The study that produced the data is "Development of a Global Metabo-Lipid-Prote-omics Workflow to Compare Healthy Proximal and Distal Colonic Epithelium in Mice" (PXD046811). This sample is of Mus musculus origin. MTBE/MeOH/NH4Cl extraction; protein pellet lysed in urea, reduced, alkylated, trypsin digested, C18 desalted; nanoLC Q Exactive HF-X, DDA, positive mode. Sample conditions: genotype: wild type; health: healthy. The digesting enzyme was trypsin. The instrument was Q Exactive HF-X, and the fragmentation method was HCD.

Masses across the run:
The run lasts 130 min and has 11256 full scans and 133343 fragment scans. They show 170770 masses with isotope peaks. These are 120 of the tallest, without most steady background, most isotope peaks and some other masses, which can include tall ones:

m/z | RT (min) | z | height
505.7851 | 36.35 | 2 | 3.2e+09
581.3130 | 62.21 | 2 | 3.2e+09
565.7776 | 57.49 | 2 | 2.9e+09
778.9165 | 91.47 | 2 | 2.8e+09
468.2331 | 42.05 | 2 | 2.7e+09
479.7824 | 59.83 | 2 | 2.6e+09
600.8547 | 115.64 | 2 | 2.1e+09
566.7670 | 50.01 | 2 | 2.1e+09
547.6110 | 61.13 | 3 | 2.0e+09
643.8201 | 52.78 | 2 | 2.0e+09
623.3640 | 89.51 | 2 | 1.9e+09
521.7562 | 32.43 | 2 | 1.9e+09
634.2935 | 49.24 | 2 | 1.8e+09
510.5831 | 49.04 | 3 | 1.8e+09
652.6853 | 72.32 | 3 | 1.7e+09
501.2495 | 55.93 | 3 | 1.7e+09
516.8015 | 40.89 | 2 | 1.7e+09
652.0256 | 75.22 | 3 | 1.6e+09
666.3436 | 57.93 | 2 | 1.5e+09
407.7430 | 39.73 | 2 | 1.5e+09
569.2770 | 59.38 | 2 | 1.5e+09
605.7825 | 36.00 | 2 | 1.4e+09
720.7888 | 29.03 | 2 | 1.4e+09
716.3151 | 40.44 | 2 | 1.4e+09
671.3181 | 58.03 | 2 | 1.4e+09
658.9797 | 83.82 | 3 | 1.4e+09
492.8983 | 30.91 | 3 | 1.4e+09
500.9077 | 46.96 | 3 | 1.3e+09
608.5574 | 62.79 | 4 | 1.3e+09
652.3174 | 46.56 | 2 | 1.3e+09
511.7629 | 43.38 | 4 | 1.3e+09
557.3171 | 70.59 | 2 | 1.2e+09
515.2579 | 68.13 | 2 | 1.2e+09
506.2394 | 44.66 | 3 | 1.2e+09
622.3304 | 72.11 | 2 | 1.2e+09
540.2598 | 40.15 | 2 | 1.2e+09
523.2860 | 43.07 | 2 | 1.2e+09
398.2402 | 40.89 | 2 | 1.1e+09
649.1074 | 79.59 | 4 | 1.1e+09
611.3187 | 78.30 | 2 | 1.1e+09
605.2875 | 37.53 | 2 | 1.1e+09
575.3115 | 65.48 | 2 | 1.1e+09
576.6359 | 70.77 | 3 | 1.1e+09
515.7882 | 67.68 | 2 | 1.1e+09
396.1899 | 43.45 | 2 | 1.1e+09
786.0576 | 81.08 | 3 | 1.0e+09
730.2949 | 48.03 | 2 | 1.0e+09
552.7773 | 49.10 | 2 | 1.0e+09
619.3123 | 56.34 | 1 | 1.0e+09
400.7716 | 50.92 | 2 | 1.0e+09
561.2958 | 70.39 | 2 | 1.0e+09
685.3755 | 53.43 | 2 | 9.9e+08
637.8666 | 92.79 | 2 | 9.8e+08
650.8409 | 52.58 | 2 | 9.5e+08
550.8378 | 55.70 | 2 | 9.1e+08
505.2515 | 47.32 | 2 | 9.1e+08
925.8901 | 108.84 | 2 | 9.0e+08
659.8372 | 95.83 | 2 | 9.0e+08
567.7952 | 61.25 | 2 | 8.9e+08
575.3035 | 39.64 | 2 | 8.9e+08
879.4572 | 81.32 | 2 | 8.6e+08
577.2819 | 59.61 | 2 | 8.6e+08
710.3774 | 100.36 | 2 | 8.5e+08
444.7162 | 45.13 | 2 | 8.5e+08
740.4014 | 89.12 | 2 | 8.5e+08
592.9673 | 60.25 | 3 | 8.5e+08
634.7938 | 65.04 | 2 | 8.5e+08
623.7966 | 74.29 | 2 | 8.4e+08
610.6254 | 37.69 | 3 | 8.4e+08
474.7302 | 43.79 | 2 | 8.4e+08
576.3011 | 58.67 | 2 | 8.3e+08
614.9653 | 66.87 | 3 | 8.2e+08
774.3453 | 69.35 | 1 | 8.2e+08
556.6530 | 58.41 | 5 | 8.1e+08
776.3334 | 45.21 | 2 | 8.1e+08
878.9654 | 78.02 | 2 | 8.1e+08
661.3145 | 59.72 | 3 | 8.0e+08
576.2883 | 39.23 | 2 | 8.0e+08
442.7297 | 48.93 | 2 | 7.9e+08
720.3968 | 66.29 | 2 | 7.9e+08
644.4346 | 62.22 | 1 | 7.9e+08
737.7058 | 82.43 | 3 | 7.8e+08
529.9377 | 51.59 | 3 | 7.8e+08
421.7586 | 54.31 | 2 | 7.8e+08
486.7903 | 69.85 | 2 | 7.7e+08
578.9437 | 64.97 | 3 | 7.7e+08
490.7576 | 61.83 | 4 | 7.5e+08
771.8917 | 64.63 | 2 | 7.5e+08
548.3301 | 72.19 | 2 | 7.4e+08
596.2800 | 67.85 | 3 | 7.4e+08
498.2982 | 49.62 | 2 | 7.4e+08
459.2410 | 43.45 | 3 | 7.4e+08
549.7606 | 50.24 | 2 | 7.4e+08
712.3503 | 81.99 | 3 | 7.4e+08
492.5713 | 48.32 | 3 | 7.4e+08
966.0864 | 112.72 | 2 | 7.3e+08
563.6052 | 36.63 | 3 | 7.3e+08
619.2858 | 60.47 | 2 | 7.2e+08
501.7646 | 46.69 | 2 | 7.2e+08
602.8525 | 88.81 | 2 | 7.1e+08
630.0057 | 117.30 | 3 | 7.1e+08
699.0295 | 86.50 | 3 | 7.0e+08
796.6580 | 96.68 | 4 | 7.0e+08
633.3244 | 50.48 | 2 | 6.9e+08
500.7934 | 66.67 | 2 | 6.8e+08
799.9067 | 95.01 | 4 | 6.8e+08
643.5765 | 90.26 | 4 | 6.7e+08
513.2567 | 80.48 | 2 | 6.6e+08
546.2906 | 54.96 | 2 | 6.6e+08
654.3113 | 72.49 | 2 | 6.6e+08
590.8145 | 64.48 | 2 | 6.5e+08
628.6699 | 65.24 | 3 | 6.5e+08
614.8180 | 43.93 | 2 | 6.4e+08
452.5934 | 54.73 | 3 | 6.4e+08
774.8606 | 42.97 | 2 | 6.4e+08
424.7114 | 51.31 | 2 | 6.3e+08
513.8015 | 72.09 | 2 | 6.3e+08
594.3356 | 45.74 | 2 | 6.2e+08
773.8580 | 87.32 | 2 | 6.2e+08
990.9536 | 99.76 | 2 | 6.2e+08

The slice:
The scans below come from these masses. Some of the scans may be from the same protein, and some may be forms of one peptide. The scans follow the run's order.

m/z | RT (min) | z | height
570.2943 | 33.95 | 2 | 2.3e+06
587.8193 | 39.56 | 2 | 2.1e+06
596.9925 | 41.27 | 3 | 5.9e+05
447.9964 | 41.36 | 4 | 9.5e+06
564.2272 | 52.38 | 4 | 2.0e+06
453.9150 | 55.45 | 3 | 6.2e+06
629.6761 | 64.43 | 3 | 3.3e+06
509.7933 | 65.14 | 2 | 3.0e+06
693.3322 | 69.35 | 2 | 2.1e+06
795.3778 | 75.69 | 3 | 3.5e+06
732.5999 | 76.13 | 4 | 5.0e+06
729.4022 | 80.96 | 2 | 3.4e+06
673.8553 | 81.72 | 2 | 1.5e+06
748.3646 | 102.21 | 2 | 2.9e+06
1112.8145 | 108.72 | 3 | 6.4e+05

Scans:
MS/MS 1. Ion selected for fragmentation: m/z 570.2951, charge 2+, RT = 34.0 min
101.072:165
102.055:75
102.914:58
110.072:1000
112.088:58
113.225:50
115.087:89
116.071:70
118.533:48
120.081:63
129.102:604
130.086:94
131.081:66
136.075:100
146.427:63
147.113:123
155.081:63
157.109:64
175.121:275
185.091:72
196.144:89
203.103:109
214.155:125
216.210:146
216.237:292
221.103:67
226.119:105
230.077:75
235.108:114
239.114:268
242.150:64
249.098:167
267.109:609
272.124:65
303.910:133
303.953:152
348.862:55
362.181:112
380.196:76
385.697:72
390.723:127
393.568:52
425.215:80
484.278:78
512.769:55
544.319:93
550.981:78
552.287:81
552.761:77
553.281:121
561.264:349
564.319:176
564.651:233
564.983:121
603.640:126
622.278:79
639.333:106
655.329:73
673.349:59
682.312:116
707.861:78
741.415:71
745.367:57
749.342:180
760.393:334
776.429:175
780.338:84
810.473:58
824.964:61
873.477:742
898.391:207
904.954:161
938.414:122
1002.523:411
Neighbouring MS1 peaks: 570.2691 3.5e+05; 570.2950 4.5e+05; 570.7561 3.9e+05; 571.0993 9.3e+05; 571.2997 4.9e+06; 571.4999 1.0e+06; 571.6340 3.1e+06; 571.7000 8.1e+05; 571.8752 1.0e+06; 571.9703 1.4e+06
Annotation: 175.12 = y1 +R; 544.32 = y4 +LQQ; 760.39 = y6 +SE; 873.48 = y7 +I; 1002.52 = y8 +E; 267.11 = b2 +HE; 380.20 = b3 +I; 157.11 = y1-H2O; 249.10 = b2-H2O; 362.18 = b3-H2O; 239.11 = a2; 101.07 = Imm-Q; 102.06 = Imm-E; 110.07 = Imm-H; 112.09 = Imm-R-NH3
Peptide: HEISELQQR
Estimated confidence: 99%
Source protein: TATA element modulatory factor (Tmf1, B9EKI3)

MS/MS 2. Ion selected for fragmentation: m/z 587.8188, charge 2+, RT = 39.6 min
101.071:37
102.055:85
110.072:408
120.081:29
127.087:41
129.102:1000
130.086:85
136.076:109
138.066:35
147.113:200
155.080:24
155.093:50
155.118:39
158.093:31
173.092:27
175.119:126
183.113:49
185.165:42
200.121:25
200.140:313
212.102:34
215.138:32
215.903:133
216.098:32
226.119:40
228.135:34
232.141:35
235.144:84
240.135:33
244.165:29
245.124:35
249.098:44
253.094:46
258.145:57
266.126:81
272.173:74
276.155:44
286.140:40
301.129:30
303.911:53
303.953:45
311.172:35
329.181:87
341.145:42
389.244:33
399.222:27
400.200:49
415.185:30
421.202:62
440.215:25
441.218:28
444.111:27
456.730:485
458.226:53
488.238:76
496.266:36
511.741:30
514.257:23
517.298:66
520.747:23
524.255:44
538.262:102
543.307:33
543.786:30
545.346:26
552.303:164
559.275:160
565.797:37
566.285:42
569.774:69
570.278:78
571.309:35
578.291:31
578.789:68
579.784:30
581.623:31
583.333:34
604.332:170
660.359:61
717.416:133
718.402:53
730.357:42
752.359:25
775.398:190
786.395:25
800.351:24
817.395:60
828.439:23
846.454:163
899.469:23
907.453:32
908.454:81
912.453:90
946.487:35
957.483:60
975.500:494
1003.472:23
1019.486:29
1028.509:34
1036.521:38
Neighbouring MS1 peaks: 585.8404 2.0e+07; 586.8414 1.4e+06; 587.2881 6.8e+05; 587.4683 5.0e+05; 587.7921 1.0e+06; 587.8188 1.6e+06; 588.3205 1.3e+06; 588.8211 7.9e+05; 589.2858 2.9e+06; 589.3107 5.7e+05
Annotation: 147.11 = y1 +K; 276.16 = y2 +E; 389.24 = y3 +L; 517.30 = y5 +GA; 604.33 = y6 +S; 717.42 = y7 +L; 846.45 = y8 +E; 975.50 = y9 +E; 552.30 = y10++ +K; 200.14 = b2 +AK; 329.18 = b3 +E; 458.23 = b4 +E; 571.31 = b5 +L; 786.40 = b8 +SGA; 899.47 = b9 +L; 1028.51 = b10 +E; 129.10 = y1-H2O; 130.09 = y1-NH3; 258.15 = y2-H2O; 828.44 = y8-H2O; 957.48 = y9-H2O; 543.79 = y10-NH3++; 183.11 = b2-NH3; 311.17 = b3-H2O; 440.22 = b4-H2O; 216.10 = internal SGA; 102.06 = Imm-E
Peptide: AKEELSGALEK
Estimated confidence: 99%
Source protein: TATA element modulatory factor (Tmf1, B9EKI3)

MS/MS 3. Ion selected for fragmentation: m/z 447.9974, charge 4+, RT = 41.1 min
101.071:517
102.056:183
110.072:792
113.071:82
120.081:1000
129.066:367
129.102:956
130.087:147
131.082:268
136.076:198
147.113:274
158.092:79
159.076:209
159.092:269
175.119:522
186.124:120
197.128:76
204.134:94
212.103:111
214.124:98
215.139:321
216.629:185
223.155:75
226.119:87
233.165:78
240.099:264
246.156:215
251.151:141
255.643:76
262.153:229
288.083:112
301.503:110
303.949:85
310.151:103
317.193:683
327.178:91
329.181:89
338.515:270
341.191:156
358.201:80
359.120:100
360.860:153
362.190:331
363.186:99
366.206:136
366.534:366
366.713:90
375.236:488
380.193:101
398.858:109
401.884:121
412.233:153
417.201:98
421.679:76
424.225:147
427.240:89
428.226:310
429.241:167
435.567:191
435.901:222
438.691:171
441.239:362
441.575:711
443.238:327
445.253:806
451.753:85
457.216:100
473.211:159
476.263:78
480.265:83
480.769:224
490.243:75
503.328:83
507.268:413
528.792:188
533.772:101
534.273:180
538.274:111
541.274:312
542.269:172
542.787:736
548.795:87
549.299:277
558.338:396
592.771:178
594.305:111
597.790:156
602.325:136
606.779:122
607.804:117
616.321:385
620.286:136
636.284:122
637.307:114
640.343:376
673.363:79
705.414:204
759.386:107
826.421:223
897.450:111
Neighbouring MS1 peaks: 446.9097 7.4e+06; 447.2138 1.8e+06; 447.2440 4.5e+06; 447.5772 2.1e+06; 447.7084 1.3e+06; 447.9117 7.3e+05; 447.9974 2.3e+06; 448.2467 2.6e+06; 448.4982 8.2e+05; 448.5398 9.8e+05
Annotation: 175.12 = y1 +R; 246.16 = y2 +A; 317.19 = y3 +A; 445.25 = y4 +Q; 558.34 = y5 +L; 186.12 = b2 +GK; 538.27 = b5 +TNH; 443.24 = b8++ +PLH; 507.27 = b9++ +Q; 338.52 = b9+++; 542.79 = b10++ +A; 362.19 = b10+++; 616.32 = b11++ +F; 158.09 = y1-NH3; 427.24 = y4-H2O; 428.23 = y4-NH3; 534.27 = b10-NH3++; 607.80 = b11-NH3++; 476.26 = internal PLHQ; 101.07 = Imm-Q; 110.07 = Imm-H; 120.08 = Imm-F
Peptide: GKTNHPLHQAFLQAAR
Estimated confidence: 99%
Source protein: Choline dehydrogenase, mitochondrial (Chdh, Q8BJ64)

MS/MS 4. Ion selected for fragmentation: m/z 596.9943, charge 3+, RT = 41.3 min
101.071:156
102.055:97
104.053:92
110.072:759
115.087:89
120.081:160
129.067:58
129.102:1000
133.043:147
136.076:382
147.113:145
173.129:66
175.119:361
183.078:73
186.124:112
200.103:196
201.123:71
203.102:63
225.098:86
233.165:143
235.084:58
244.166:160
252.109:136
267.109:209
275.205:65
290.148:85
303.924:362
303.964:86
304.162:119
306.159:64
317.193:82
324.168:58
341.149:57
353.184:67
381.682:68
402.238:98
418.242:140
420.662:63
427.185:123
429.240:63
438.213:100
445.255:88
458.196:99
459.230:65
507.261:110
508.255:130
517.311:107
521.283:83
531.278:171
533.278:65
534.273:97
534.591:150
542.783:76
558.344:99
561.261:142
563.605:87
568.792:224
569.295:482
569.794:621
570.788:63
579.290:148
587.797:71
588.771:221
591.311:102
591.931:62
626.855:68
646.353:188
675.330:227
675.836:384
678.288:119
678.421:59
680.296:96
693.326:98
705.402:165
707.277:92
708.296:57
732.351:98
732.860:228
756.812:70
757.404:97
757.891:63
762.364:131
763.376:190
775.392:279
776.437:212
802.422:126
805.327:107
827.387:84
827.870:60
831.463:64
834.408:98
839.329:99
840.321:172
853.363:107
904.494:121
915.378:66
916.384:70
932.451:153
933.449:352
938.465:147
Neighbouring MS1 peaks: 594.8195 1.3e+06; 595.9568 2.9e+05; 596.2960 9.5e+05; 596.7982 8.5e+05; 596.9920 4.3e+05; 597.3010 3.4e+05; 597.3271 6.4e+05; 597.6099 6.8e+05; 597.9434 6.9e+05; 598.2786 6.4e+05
The same neutral mass as scan 3, at another charge and at about the same time. The peaks in common include that scan's b2, b9++, b10++, y1, y3, y4 and y5.
Annotation: 175.12 = y1 +R; 317.19 = y3 +AA; 445.26 = y4 +Q; 558.34 = y5 +L; 705.40 = y6 +F; 776.44 = y7 +A; 904.49 = y8 +Q; 521.28 = y9++ +H; 802.42 = y14++; 186.12 = b2 +GK; 507.26 = b9++; 542.78 = b10++ +A; 534.27 = b10-NH3++; 591.31 = p-NH3+++; 101.07 = Imm-Q; 110.07 = Imm-H; 120.08 = Imm-F
Peptide: GKTNHPLHQAFLQAAR
Estimated confidence: 98%
Source protein: Choline dehydrogenase, mitochondrial (Chdh, Q8BJ64)
Probable co-eluting peptide: HELQANC(+57.02)YEEVKDR [z=3] - 267.11 = b2; 290.15 = y2; 418.24 = y3; 517.31 = y4; 579.29 = b5; 646.35 = y5; 693.33 = b6; 775.39 = y6; 853.36 = b7

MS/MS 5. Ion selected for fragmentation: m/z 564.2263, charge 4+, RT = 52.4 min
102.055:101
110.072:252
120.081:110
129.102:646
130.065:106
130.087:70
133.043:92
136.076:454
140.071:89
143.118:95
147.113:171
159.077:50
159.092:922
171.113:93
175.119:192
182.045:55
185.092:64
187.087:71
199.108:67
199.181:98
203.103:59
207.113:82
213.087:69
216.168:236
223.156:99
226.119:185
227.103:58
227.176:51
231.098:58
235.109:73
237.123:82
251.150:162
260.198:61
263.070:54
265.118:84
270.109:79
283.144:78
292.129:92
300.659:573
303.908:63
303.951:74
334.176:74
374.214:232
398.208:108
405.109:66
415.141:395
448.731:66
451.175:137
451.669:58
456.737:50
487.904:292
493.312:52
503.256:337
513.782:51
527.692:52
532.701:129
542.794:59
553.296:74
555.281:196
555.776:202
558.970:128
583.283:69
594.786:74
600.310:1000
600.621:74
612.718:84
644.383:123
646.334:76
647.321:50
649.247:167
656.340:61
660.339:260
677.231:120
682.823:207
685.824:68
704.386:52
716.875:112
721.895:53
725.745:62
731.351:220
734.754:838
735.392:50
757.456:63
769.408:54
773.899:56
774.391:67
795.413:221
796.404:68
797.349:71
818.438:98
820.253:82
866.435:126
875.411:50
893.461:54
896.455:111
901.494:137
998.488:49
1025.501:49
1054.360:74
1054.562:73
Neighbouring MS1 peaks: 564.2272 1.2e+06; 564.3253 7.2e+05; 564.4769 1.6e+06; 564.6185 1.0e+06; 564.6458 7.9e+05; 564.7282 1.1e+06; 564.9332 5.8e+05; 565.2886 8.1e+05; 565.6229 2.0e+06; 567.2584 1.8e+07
Annotation: 175.12 = y1 +R; 374.21 = y3 +AQ; 503.26 = y4 +E; 600.31 = y5 +P; 300.66 = y5++; 415.14 = b3 +C(+39.99)RD; 649.25 = b5 +PH; 451.18 = b7++ +HD; 532.70 = b8++ +Y; 612.72 = b9++ +C(+57.02); 677.23 = b10++ +E; 734.75 = b11++ +D; 583.28 = y5-NH3; 725.75 = b11-H2O++; 185.09 = internal DP-CO; 199.11 = internal PE-CO; 213.09 = internal DP; 227.10 = internal PE; 405.11 = internal C(+57.02)ED; 102.06 = Imm-E; 110.07 = Imm-H; 133.04 = Imm-C(cam); 136.08 = Imm-Y; 159.09 = Imm-W
Peptide: C(+39.99)RDPHHDYC(+57.02)EDWPEAQR
Estimated confidence: 70%
Source protein: ER membrane protein complex subunit 8 (Emc8, O70378), if the peptide is right

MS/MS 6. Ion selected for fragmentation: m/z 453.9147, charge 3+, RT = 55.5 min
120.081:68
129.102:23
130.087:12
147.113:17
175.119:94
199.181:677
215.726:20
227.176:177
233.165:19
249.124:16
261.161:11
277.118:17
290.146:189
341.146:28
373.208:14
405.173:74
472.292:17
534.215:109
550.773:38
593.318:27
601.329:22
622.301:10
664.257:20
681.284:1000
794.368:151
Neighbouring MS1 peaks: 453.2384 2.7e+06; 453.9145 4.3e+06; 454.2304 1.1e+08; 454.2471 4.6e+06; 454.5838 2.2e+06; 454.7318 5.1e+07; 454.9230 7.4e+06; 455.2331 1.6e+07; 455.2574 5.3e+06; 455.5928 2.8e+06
Annotation: 147.11 = y1 +K; 227.18 = b2 +LI; 129.10 = y1-H2O; 130.09 = y1-NH3; 199.18 = a2; 120.08 = Imm-F
Peptide: LIFFYEWTIK
Estimated confidence: 60%
Source protein: Activator of 90 kDa heat shock protein ATPase homolog 1 (Ahsa1, Q8BK64), if the peptide is right

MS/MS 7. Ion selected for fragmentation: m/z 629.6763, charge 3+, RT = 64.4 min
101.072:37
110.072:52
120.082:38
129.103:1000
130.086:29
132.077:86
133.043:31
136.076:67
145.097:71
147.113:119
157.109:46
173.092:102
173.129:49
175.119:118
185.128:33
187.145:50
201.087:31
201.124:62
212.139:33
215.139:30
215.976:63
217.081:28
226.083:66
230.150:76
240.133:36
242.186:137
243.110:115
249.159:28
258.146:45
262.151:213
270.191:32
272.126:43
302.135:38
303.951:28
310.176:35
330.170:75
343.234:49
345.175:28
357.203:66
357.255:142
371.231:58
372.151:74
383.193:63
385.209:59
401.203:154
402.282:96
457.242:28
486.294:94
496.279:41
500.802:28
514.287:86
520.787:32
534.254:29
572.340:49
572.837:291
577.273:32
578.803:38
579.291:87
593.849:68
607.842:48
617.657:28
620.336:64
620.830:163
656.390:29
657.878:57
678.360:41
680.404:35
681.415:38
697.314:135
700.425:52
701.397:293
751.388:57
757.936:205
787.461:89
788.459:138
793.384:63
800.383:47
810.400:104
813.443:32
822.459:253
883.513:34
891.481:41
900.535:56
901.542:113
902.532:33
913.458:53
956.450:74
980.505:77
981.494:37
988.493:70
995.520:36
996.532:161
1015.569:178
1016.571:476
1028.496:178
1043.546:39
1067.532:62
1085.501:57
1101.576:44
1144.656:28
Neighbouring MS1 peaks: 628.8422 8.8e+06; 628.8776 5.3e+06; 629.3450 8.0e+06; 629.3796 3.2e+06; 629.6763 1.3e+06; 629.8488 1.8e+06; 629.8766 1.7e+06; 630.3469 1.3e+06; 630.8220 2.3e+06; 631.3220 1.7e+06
Annotation: 175.12 = y1 +R; 500.80 = y9++; 593.85 = y11++ +SV; 657.88 = y12++ +Q; 701.40 = y13++ +S; 757.94 = y14++ +L; 822.46 = y15++ +E; 243.11 = b2 +NQ; 372.15 = b3 +E; 157.11 = y1-H2O; 270.19 = y2-H2O; 226.08 = b2-NH3; 101.07 = Imm-Q
Peptide: NQELSQSVSSTARPLLR via the M+1 peak
Estimated confidence: 90%
Source protein: TATA element modulatory factor (Tmf1, B9EKI3)

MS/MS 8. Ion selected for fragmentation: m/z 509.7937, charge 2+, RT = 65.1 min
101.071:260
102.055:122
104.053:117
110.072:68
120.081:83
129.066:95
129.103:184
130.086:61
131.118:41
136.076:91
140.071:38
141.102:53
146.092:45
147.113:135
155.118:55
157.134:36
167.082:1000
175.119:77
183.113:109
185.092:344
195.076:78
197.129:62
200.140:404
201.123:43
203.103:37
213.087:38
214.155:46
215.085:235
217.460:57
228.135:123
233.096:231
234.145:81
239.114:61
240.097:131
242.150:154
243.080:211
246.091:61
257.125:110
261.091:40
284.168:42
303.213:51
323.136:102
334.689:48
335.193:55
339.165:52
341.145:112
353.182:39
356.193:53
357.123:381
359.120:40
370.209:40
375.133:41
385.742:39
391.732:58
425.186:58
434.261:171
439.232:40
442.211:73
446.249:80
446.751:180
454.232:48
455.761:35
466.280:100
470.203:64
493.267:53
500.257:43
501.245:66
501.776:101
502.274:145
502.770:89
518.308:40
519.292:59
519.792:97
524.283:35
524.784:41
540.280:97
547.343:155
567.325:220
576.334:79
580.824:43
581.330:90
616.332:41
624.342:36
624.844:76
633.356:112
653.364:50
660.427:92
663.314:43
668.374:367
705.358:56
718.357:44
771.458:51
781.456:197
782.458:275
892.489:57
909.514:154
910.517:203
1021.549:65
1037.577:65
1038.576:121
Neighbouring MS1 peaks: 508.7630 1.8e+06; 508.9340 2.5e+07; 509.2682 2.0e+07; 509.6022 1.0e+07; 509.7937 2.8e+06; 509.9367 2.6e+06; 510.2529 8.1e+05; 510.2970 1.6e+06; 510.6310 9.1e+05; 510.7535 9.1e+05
Annotation: 147.11 = y1 +K; 234.15 = y2 +S; 434.26 = y4 +SL; 547.34 = y5 +L; 660.43 = y6 +L; 129.10 = y1-H2O; 130.09 = y1-NH3; 771.46 = y7-NH3; 385.74 = y7-H2O++; 213.09 = b2-H2O; 341.15 = b3-H2O; 454.23 = b4-H2O; 102.06 = a1; 203.10 = a2; 101.07 = Imm-Q
Peptide: ETQLLSLSK
Estimated confidence: 90%
Source protein: TATA element modulatory factor (Tmf1, B9EKI3)
Probable co-eluting peptide: EMNIQQLTTYRK [z=3] - 261.09 = b2; 303.21 = y2; 375.13 = b3; 466.28 = y3; 567.33 = y4; 668.37 = y5; 781.46 = y6; 909.51 = y7; 1037.58 = y8

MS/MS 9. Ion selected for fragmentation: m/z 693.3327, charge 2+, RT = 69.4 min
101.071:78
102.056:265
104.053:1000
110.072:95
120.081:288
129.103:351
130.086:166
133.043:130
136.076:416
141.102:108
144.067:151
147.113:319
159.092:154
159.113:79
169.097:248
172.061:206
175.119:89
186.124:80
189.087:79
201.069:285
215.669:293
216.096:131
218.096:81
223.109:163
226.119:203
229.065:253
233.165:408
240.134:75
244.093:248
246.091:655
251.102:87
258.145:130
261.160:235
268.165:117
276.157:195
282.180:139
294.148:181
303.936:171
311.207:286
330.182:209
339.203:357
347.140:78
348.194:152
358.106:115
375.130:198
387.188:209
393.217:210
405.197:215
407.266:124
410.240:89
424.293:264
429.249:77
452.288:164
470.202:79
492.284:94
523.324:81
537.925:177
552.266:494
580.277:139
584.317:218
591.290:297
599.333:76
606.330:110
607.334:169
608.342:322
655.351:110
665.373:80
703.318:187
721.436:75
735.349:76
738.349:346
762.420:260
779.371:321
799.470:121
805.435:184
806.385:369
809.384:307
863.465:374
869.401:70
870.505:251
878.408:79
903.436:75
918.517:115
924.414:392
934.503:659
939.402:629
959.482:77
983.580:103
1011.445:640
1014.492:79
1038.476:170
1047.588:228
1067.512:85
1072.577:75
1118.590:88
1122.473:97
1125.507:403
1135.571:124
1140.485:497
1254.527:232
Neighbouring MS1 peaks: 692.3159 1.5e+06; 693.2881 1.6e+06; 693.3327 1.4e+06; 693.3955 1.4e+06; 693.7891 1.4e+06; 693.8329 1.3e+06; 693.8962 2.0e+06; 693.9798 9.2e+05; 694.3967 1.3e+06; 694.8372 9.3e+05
Annotation: 175.12 = y1 +R; 591.29 = y5; 779.37 = y7 +ST; 939.40 = y8 +C(+57.02); 470.20 = y8++; 1038.48 = y9 +V; 1125.51 = y10 +S; 261.16 = b2 +LF; 348.19 = b3 +S; 330.18 = b3-H2O; 429.25 = b4-H2O; 233.17 = a2; 347.14 = internal SVC(+57.02); 387.19 = internal STPT; 104.05 = Imm-M; 120.08 = Imm-F; 133.04 = Imm-C(cam)
Peptide: LFSVC(+57.02)STPTMSR
Estimated confidence: 99%
Source protein: TATA element modulatory factor (Tmf1, B9EKI3)
Probable co-eluting peptide: LGPALATGNVVVM(+15.99)K [z=2] - 147.11 = y1; 268.17 = b3; 294.15 = y2; 339.20 = b4; 393.22 = y3; 452.29 = b5; 492.28 = y4; 523.32 = b6; 762.42 = y7; 863.47 = y8; 934.50 = y9; 1047.59 = y10

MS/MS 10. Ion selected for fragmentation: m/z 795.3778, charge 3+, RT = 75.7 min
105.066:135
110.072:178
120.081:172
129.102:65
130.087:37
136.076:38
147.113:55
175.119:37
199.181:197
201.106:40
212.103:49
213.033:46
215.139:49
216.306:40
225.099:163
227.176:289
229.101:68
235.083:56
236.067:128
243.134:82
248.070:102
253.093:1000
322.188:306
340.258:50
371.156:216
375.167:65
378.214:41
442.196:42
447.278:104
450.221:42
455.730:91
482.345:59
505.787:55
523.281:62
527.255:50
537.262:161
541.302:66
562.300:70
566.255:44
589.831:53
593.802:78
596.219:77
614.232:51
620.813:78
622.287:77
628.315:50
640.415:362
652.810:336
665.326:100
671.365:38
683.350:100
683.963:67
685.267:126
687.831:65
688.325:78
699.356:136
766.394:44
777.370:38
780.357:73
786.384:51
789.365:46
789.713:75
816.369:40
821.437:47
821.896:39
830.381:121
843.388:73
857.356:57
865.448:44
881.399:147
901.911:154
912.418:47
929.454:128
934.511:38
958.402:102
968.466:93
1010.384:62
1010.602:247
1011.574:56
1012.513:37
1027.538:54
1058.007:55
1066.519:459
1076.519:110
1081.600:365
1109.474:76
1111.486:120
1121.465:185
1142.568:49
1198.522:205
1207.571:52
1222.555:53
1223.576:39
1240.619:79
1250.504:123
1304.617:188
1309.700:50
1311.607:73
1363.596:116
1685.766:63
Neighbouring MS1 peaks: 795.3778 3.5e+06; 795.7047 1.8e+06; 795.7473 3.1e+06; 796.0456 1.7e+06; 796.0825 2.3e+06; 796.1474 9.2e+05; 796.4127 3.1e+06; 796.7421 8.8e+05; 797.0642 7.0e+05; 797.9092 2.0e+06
Annotation: 175.12 = y1 +R; 322.19 = y2 +F; 566.26 = y4 +ED; 665.33 = y5 +V; 780.36 = y6 +D; 881.40 = y7 +T; 1111.49 = y9 +TE; 1198.52 = y10 +S; 1311.61 = y11 +L; 1685.77 = y14 +PNY; 843.39 = y14++; 968.47 = y16++ +IH; 1066.52 = y18++ +PV; 253.09 = b2 +DH; 562.30 = b5 +PVI; 699.36 = b6 +H; 455.73 = b8++ +PN; 537.26 = b9++ +Y; 593.80 = b10++ +L; 1058.01 = y18-NH3++; 235.08 = b2-H2O; 628.32 = b11-H2O++; 225.10 = a2; 671.37 = a6; 375.17 = internal PNY; 110.07 = Imm-H; 120.08 = Imm-F; 136.08 = Imm-Y
Peptide: DHPVIHPNYLSTETDVEDFR
Estimated confidence: 99%
Source protein: Choline dehydrogenase, mitochondrial (Chdh, Q8BJ64)

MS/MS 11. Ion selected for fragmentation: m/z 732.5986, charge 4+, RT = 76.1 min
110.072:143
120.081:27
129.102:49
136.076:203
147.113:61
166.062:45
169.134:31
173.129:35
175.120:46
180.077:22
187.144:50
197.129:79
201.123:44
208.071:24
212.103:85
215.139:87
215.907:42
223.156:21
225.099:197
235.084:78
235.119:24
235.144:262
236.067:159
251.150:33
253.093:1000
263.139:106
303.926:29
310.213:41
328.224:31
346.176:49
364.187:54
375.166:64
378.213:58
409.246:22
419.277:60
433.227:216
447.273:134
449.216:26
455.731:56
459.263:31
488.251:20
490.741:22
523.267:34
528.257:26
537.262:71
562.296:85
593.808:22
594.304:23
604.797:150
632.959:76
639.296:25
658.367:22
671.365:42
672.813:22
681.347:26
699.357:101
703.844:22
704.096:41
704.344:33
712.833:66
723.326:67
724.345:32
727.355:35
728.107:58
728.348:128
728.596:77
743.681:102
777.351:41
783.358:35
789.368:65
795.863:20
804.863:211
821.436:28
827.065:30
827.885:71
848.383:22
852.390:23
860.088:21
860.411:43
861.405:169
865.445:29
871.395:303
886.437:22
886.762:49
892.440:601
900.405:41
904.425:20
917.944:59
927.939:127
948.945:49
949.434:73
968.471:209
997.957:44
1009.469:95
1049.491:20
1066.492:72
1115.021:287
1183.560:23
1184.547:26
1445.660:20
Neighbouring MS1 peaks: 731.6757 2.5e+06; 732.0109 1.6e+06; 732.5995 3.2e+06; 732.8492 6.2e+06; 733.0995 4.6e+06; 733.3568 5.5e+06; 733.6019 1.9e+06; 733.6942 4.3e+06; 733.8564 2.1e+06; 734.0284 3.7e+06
Against scan 10, this peptide measures about 543.25 Da heavier. Recurring here: scan 10's b2, b5, b6, b8++, b9++, b10++ and y1. Moved by the same mass, divided by the ion's charge: scan 10's y2 to 865.45 (y6 here), y14++ to 1115.02 (y18++ here).
Annotation: 175.12 = y1 +R; 865.45 = y6; 433.23 = y6++; 490.74 = y7++ +D; 604.80 = y9++ +VE; 712.83 = y11++ +TD; 777.35 = y12++ +E; 827.89 = y13++ +T; 871.40 = y14++ +S; 927.94 = y15++ +L; 1009.47 = y16++ +Y; 1066.49 = y17++ +N; 1115.02 = y18++ +P; 743.68 = y18+++; 827.07 = y20+++ +IH; 860.09 = y21+++ +V; 892.44 = y22+++ +P; 703.84 = y23++++ +H; 253.09 = b2 +DH; 449.22 = b4 +PV; 562.30 = b5 +I; 699.36 = b6 +H; 455.73 = b8++ +PN; 537.26 = b9++ +Y; 593.81 = b10++ +L; 860.41 = b15++; 1183.56 = b20++; 789.37 = b20+++; 235.08 = b2-H2O; 681.35 = b6-H2O; 528.26 = b9-H2O++; 225.10 = a2; 671.37 = a6; 728.11 = p-H2O++++; 728.35 = p-NH3++++; 169.13 = internal PV-CO; 173.13 = internal LS-CO; 197.13 = internal PV; 201.12 = internal LS; 212.10 = internal PN; 223.16 = internal IH-CO; 235.12 = internal HP; 251.15 = internal IH; 310.21 = internal PVI; 346.18 = internal YLS-H2O; 364.19 = internal YLS; 375.17 = internal PNY; 447.27 = internal HPVI; 488.25 = internal PNYL; 658.37 = internal PVIHPN; 110.07 = Imm-H; 120.08 = Imm-F; 136.08 = Imm-Y; 594.30 = b10++ iso1; 704.10 = y23++++ iso1; 704.34 = y23++++ iso2; 728.60 = p-NH3++++ iso1
Peptide: DHPVIHPNYLSTETDVEDFRQC(+57.02)VR
Estimated confidence: 99%
Source protein: Choline dehydrogenase, mitochondrial (Chdh, Q8BJ64)

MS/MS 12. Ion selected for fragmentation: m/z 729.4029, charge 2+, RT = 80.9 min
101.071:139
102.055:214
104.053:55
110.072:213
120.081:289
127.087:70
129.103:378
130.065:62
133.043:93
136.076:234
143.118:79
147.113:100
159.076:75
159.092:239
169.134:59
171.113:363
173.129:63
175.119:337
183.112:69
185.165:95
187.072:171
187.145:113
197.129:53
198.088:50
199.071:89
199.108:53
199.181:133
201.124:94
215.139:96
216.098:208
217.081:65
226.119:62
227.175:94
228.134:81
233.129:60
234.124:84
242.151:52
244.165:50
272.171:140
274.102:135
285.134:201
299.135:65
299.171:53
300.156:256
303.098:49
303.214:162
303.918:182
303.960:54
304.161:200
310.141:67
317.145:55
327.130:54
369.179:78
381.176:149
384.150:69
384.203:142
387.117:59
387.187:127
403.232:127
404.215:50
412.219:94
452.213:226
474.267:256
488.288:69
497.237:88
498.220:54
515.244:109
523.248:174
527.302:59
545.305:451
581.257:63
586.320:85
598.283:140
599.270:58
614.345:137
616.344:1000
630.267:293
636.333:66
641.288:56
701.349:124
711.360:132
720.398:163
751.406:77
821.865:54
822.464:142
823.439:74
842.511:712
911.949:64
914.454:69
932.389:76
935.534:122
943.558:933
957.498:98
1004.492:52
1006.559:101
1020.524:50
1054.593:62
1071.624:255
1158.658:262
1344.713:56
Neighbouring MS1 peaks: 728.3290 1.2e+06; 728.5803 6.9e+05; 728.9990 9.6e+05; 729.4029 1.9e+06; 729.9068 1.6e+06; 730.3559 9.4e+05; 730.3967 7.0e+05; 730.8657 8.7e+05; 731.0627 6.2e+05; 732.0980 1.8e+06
Annotation: 175.12 = y1 +R; 304.16 = y2 +E; 403.23 = y3 +V; 474.27 = y4 +A; 545.31 = y5 +A; 616.34 = y6 +A; 842.51 = y8 +LL; 943.56 = y9 +T; 1071.62 = y10 +Q; 1158.66 = y11 +S; 1344.71 = y13 +GE; 171.11 = b2 +LG; 300.16 = b3 +E; 387.19 = b4 +S; 515.24 = b5 +Q; 1054.59 = y10-NH3; 369.18 = b4-H2O; 497.24 = b5-H2O; 498.22 = b5-NH3; 598.28 = b6-H2O; 599.27 = b6-NH3; 143.12 = a2; 720.40 = p-H2O++; 159.08 = internal GE-CO; 187.07 = internal GE; 187.15 = internal TL-CO; 197.13 = internal TL-H2O; 198.09 = internal SQ-H2O; 199.07 = internal ES-H2O; 199.18 = internal LL-CO; 215.14 = internal TL; 216.10 = internal SQ; 217.08 = internal ES; 227.18 = internal LL; 242.15 = internal AAV; 274.10 = internal GES; 299.14 = internal SQT-H2O; 317.15 = internal SQT; 101.07 = Imm-Q; 102.06 = Imm-E
Peptide: LGESQTLLAAAVER
Estimated confidence: 99%
Source protein: TATA element modulatory factor (Tmf1, B9EKI3)

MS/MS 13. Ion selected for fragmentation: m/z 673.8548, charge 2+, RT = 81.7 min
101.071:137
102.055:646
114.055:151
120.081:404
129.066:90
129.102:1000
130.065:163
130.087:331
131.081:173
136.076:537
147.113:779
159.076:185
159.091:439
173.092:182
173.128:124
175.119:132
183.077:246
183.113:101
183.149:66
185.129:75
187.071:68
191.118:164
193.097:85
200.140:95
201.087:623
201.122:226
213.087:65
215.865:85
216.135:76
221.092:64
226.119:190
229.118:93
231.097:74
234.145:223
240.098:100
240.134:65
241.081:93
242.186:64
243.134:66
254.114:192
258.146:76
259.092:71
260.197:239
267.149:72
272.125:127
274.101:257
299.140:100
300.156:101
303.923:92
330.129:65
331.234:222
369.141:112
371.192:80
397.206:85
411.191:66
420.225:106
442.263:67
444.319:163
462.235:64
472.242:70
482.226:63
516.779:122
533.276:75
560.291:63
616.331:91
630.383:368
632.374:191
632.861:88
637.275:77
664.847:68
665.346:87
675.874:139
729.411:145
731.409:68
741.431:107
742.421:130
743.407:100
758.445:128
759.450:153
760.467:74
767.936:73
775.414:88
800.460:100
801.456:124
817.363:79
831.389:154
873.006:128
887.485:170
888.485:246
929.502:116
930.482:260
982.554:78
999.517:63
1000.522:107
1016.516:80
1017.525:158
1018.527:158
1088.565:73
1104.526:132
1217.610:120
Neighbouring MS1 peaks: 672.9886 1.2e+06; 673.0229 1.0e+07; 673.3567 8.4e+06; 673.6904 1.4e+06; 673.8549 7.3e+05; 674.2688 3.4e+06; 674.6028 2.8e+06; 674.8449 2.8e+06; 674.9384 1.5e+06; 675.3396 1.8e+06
Annotation: -
Peptide: unidentified

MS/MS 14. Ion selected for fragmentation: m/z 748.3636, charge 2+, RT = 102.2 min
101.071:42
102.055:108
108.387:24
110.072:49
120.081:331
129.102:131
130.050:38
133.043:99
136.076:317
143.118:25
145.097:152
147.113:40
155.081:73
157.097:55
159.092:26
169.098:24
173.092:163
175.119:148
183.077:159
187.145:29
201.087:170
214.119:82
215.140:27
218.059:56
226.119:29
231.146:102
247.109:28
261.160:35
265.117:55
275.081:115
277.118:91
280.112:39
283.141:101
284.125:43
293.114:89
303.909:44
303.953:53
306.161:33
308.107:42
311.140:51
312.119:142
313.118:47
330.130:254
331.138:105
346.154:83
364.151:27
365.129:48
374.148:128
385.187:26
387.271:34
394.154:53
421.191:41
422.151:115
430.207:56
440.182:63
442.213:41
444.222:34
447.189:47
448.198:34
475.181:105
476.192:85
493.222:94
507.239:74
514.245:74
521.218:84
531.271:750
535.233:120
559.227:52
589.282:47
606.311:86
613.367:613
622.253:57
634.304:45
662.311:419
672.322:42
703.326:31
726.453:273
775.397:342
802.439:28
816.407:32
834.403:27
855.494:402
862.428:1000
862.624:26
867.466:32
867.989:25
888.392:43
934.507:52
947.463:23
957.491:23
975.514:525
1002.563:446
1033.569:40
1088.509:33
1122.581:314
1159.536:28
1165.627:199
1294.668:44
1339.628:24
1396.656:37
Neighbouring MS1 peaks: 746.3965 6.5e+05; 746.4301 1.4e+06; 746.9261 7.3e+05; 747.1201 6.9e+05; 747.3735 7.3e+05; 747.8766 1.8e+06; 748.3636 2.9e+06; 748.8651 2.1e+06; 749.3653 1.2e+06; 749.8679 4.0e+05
Annotation: 175.12 = y1 +R; 306.16 = y2 +M; 531.27 = y4 +PQ; 662.31 = y5 +M; 775.40 = y6 +L; 862.43 = y7 +S; 975.51 = y8 +L; 1122.58 = y9 +F; 1339.63 = y11 +GC(+57.02); 1396.66 = y12 +G; 157.10 = b2 +VG; 214.12 = b3 +G; 374.15 = b4 +C(+57.02); 521.22 = b5 +F; 634.30 = b6 +L; 514.25 = y4-NH3; 703.33 = b7-H2O; 816.41 = b8-H2O; 129.10 = a2; 346.15 = a4; 493.22 = a5; 606.31 = a6; 218.06 = internal GC(+57.02); 226.12 = internal PQ; 261.16 = internal FL; 275.08 = internal GGC(+57.02); 280.11 = internal C(+57.02)F-CO; 308.11 = internal C(+57.02)F; 365.13 = internal GC(+57.02)F; 421.19 = internal C(+57.02)FL; 422.15 = internal GGC(+57.02)F; 101.07 = Imm-Q; 120.08 = Imm-F; 133.04 = Imm-C(cam)
Peptide: VGGC(+57.02)FLSLMPQMR
Estimated confidence: 99%
Source protein: Rho guanine nucleotide exchange factor 7 (Arhgef7, Q9ES28)
Probable co-eluting peptide: EAEYFELPELVR [z=2] - 201.09 = b2; 330.13 = b3; 387.27 = y3; 613.37 = y5; 726.45 = y6; 855.49 = y7; 1002.56 = y8; 1165.63 = y9; 1294.67 = y10

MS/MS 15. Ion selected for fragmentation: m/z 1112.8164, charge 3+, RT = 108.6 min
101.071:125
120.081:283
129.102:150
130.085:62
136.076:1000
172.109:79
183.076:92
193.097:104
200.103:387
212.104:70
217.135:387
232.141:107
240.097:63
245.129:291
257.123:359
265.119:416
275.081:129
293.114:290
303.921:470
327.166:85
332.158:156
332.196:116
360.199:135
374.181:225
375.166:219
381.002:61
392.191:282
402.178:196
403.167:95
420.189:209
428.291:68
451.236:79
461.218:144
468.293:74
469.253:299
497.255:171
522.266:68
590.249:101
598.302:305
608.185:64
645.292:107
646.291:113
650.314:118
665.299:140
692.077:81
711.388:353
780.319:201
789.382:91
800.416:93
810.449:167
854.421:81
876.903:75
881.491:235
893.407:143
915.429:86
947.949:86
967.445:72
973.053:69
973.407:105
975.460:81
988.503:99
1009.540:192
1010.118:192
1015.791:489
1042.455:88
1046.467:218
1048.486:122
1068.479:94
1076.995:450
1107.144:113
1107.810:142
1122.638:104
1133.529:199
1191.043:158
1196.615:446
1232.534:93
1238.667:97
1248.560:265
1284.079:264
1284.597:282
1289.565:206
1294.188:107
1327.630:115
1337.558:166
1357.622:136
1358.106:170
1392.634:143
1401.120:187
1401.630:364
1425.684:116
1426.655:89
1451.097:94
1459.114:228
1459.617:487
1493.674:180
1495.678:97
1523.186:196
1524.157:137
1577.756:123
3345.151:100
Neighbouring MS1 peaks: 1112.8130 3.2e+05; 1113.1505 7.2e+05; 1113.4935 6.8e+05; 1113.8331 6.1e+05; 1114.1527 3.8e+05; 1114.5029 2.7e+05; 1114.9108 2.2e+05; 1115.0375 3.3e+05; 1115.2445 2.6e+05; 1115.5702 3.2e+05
Annotation: 332.20 = y3 +QGK; 469.25 = y4 +H; 800.42 = y7 +MTV; 915.43 = y8 +D; 1046.47 = y9 +M; 1232.53 = y10 +W; 1289.57 = y11 +G; 645.29 = y11++; 1493.67 = y13 +GF; 1459.11 = y25++; 200.10 = b2 +QA; 257.12 = b3 +G; 420.19 = b4 +Y; 129.10 = y1-H2O; 130.09 = y1-NH3; 392.19 = y7-NH3++; 183.08 = b2-NH3; 240.10 = b3-NH3; 402.18 = b4-H2O; 403.17 = b4-NH3; 646.29 = b6-H2O; 101.07 = a1; 172.11 = a2; 1107.14 = p-NH3+++; 461.22 = internal GFQQ; 590.25 = internal PFTED; 120.08 = Imm-F; 136.08 = Imm-Y; 1459.62 = y25++ iso1
Peptide: QAGYPFTEDMNGFQQEGFGWMDMTVHQGK
Estimated confidence: 90%
Source protein: Choline dehydrogenase, mitochondrial (Chdh, Q8BJ64)

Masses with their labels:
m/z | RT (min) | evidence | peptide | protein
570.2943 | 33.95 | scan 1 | HEISELQQR | Tmf1
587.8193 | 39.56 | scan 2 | AKEELSGALEK | Tmf1
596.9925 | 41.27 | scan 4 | GKTNHPLHQAFLQAAR | Chdh
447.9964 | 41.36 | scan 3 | GKTNHPLHQAFLQAAR | Chdh
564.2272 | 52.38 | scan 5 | C(+39.99)RDPHHDYC(+57.02)EDWPEAQR (uncertain) | Emc8, if the peptide is right
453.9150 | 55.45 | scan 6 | LIFFYEWTIK (uncertain) | Ahsa1, if the peptide is right
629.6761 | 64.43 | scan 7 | NQELSQSVSSTARPLLR via the M+1 peak | Tmf1
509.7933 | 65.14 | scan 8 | ETQLLSLSK | Tmf1
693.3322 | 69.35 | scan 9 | LFSVC(+57.02)STPTMSR | Tmf1
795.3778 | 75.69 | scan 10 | DHPVIHPNYLSTETDVEDFR | Chdh
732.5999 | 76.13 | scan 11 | DHPVIHPNYLSTETDVEDFRQC(+57.02)VR | Chdh
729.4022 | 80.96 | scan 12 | LGESQTLLAAAVER | Tmf1
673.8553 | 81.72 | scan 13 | unknown | -
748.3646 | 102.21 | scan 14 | VGGC(+57.02)FLSLMPQMR | Arhgef7
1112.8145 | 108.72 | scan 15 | QAGYPFTEDMNGFQQEGFGWMDMTVHQGK | Chdh

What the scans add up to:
- Scans 1, 2, 7, 8, 9 and 12: 6 peptides of TATA element modulatory factor (Tmf1, B9EKI3). These scans cover residues 460-468, 690-700, 739-747, 755-771, 798-811 and 921-932 of its 1091 residues.
- Scans 3, 4, 10, 11 and 15: 4 peptides of Choline dehydrogenase, mitochondrial (Chdh, Q8BJ64). These scans cover residues 194-238 and 446-469 of its 596 residues.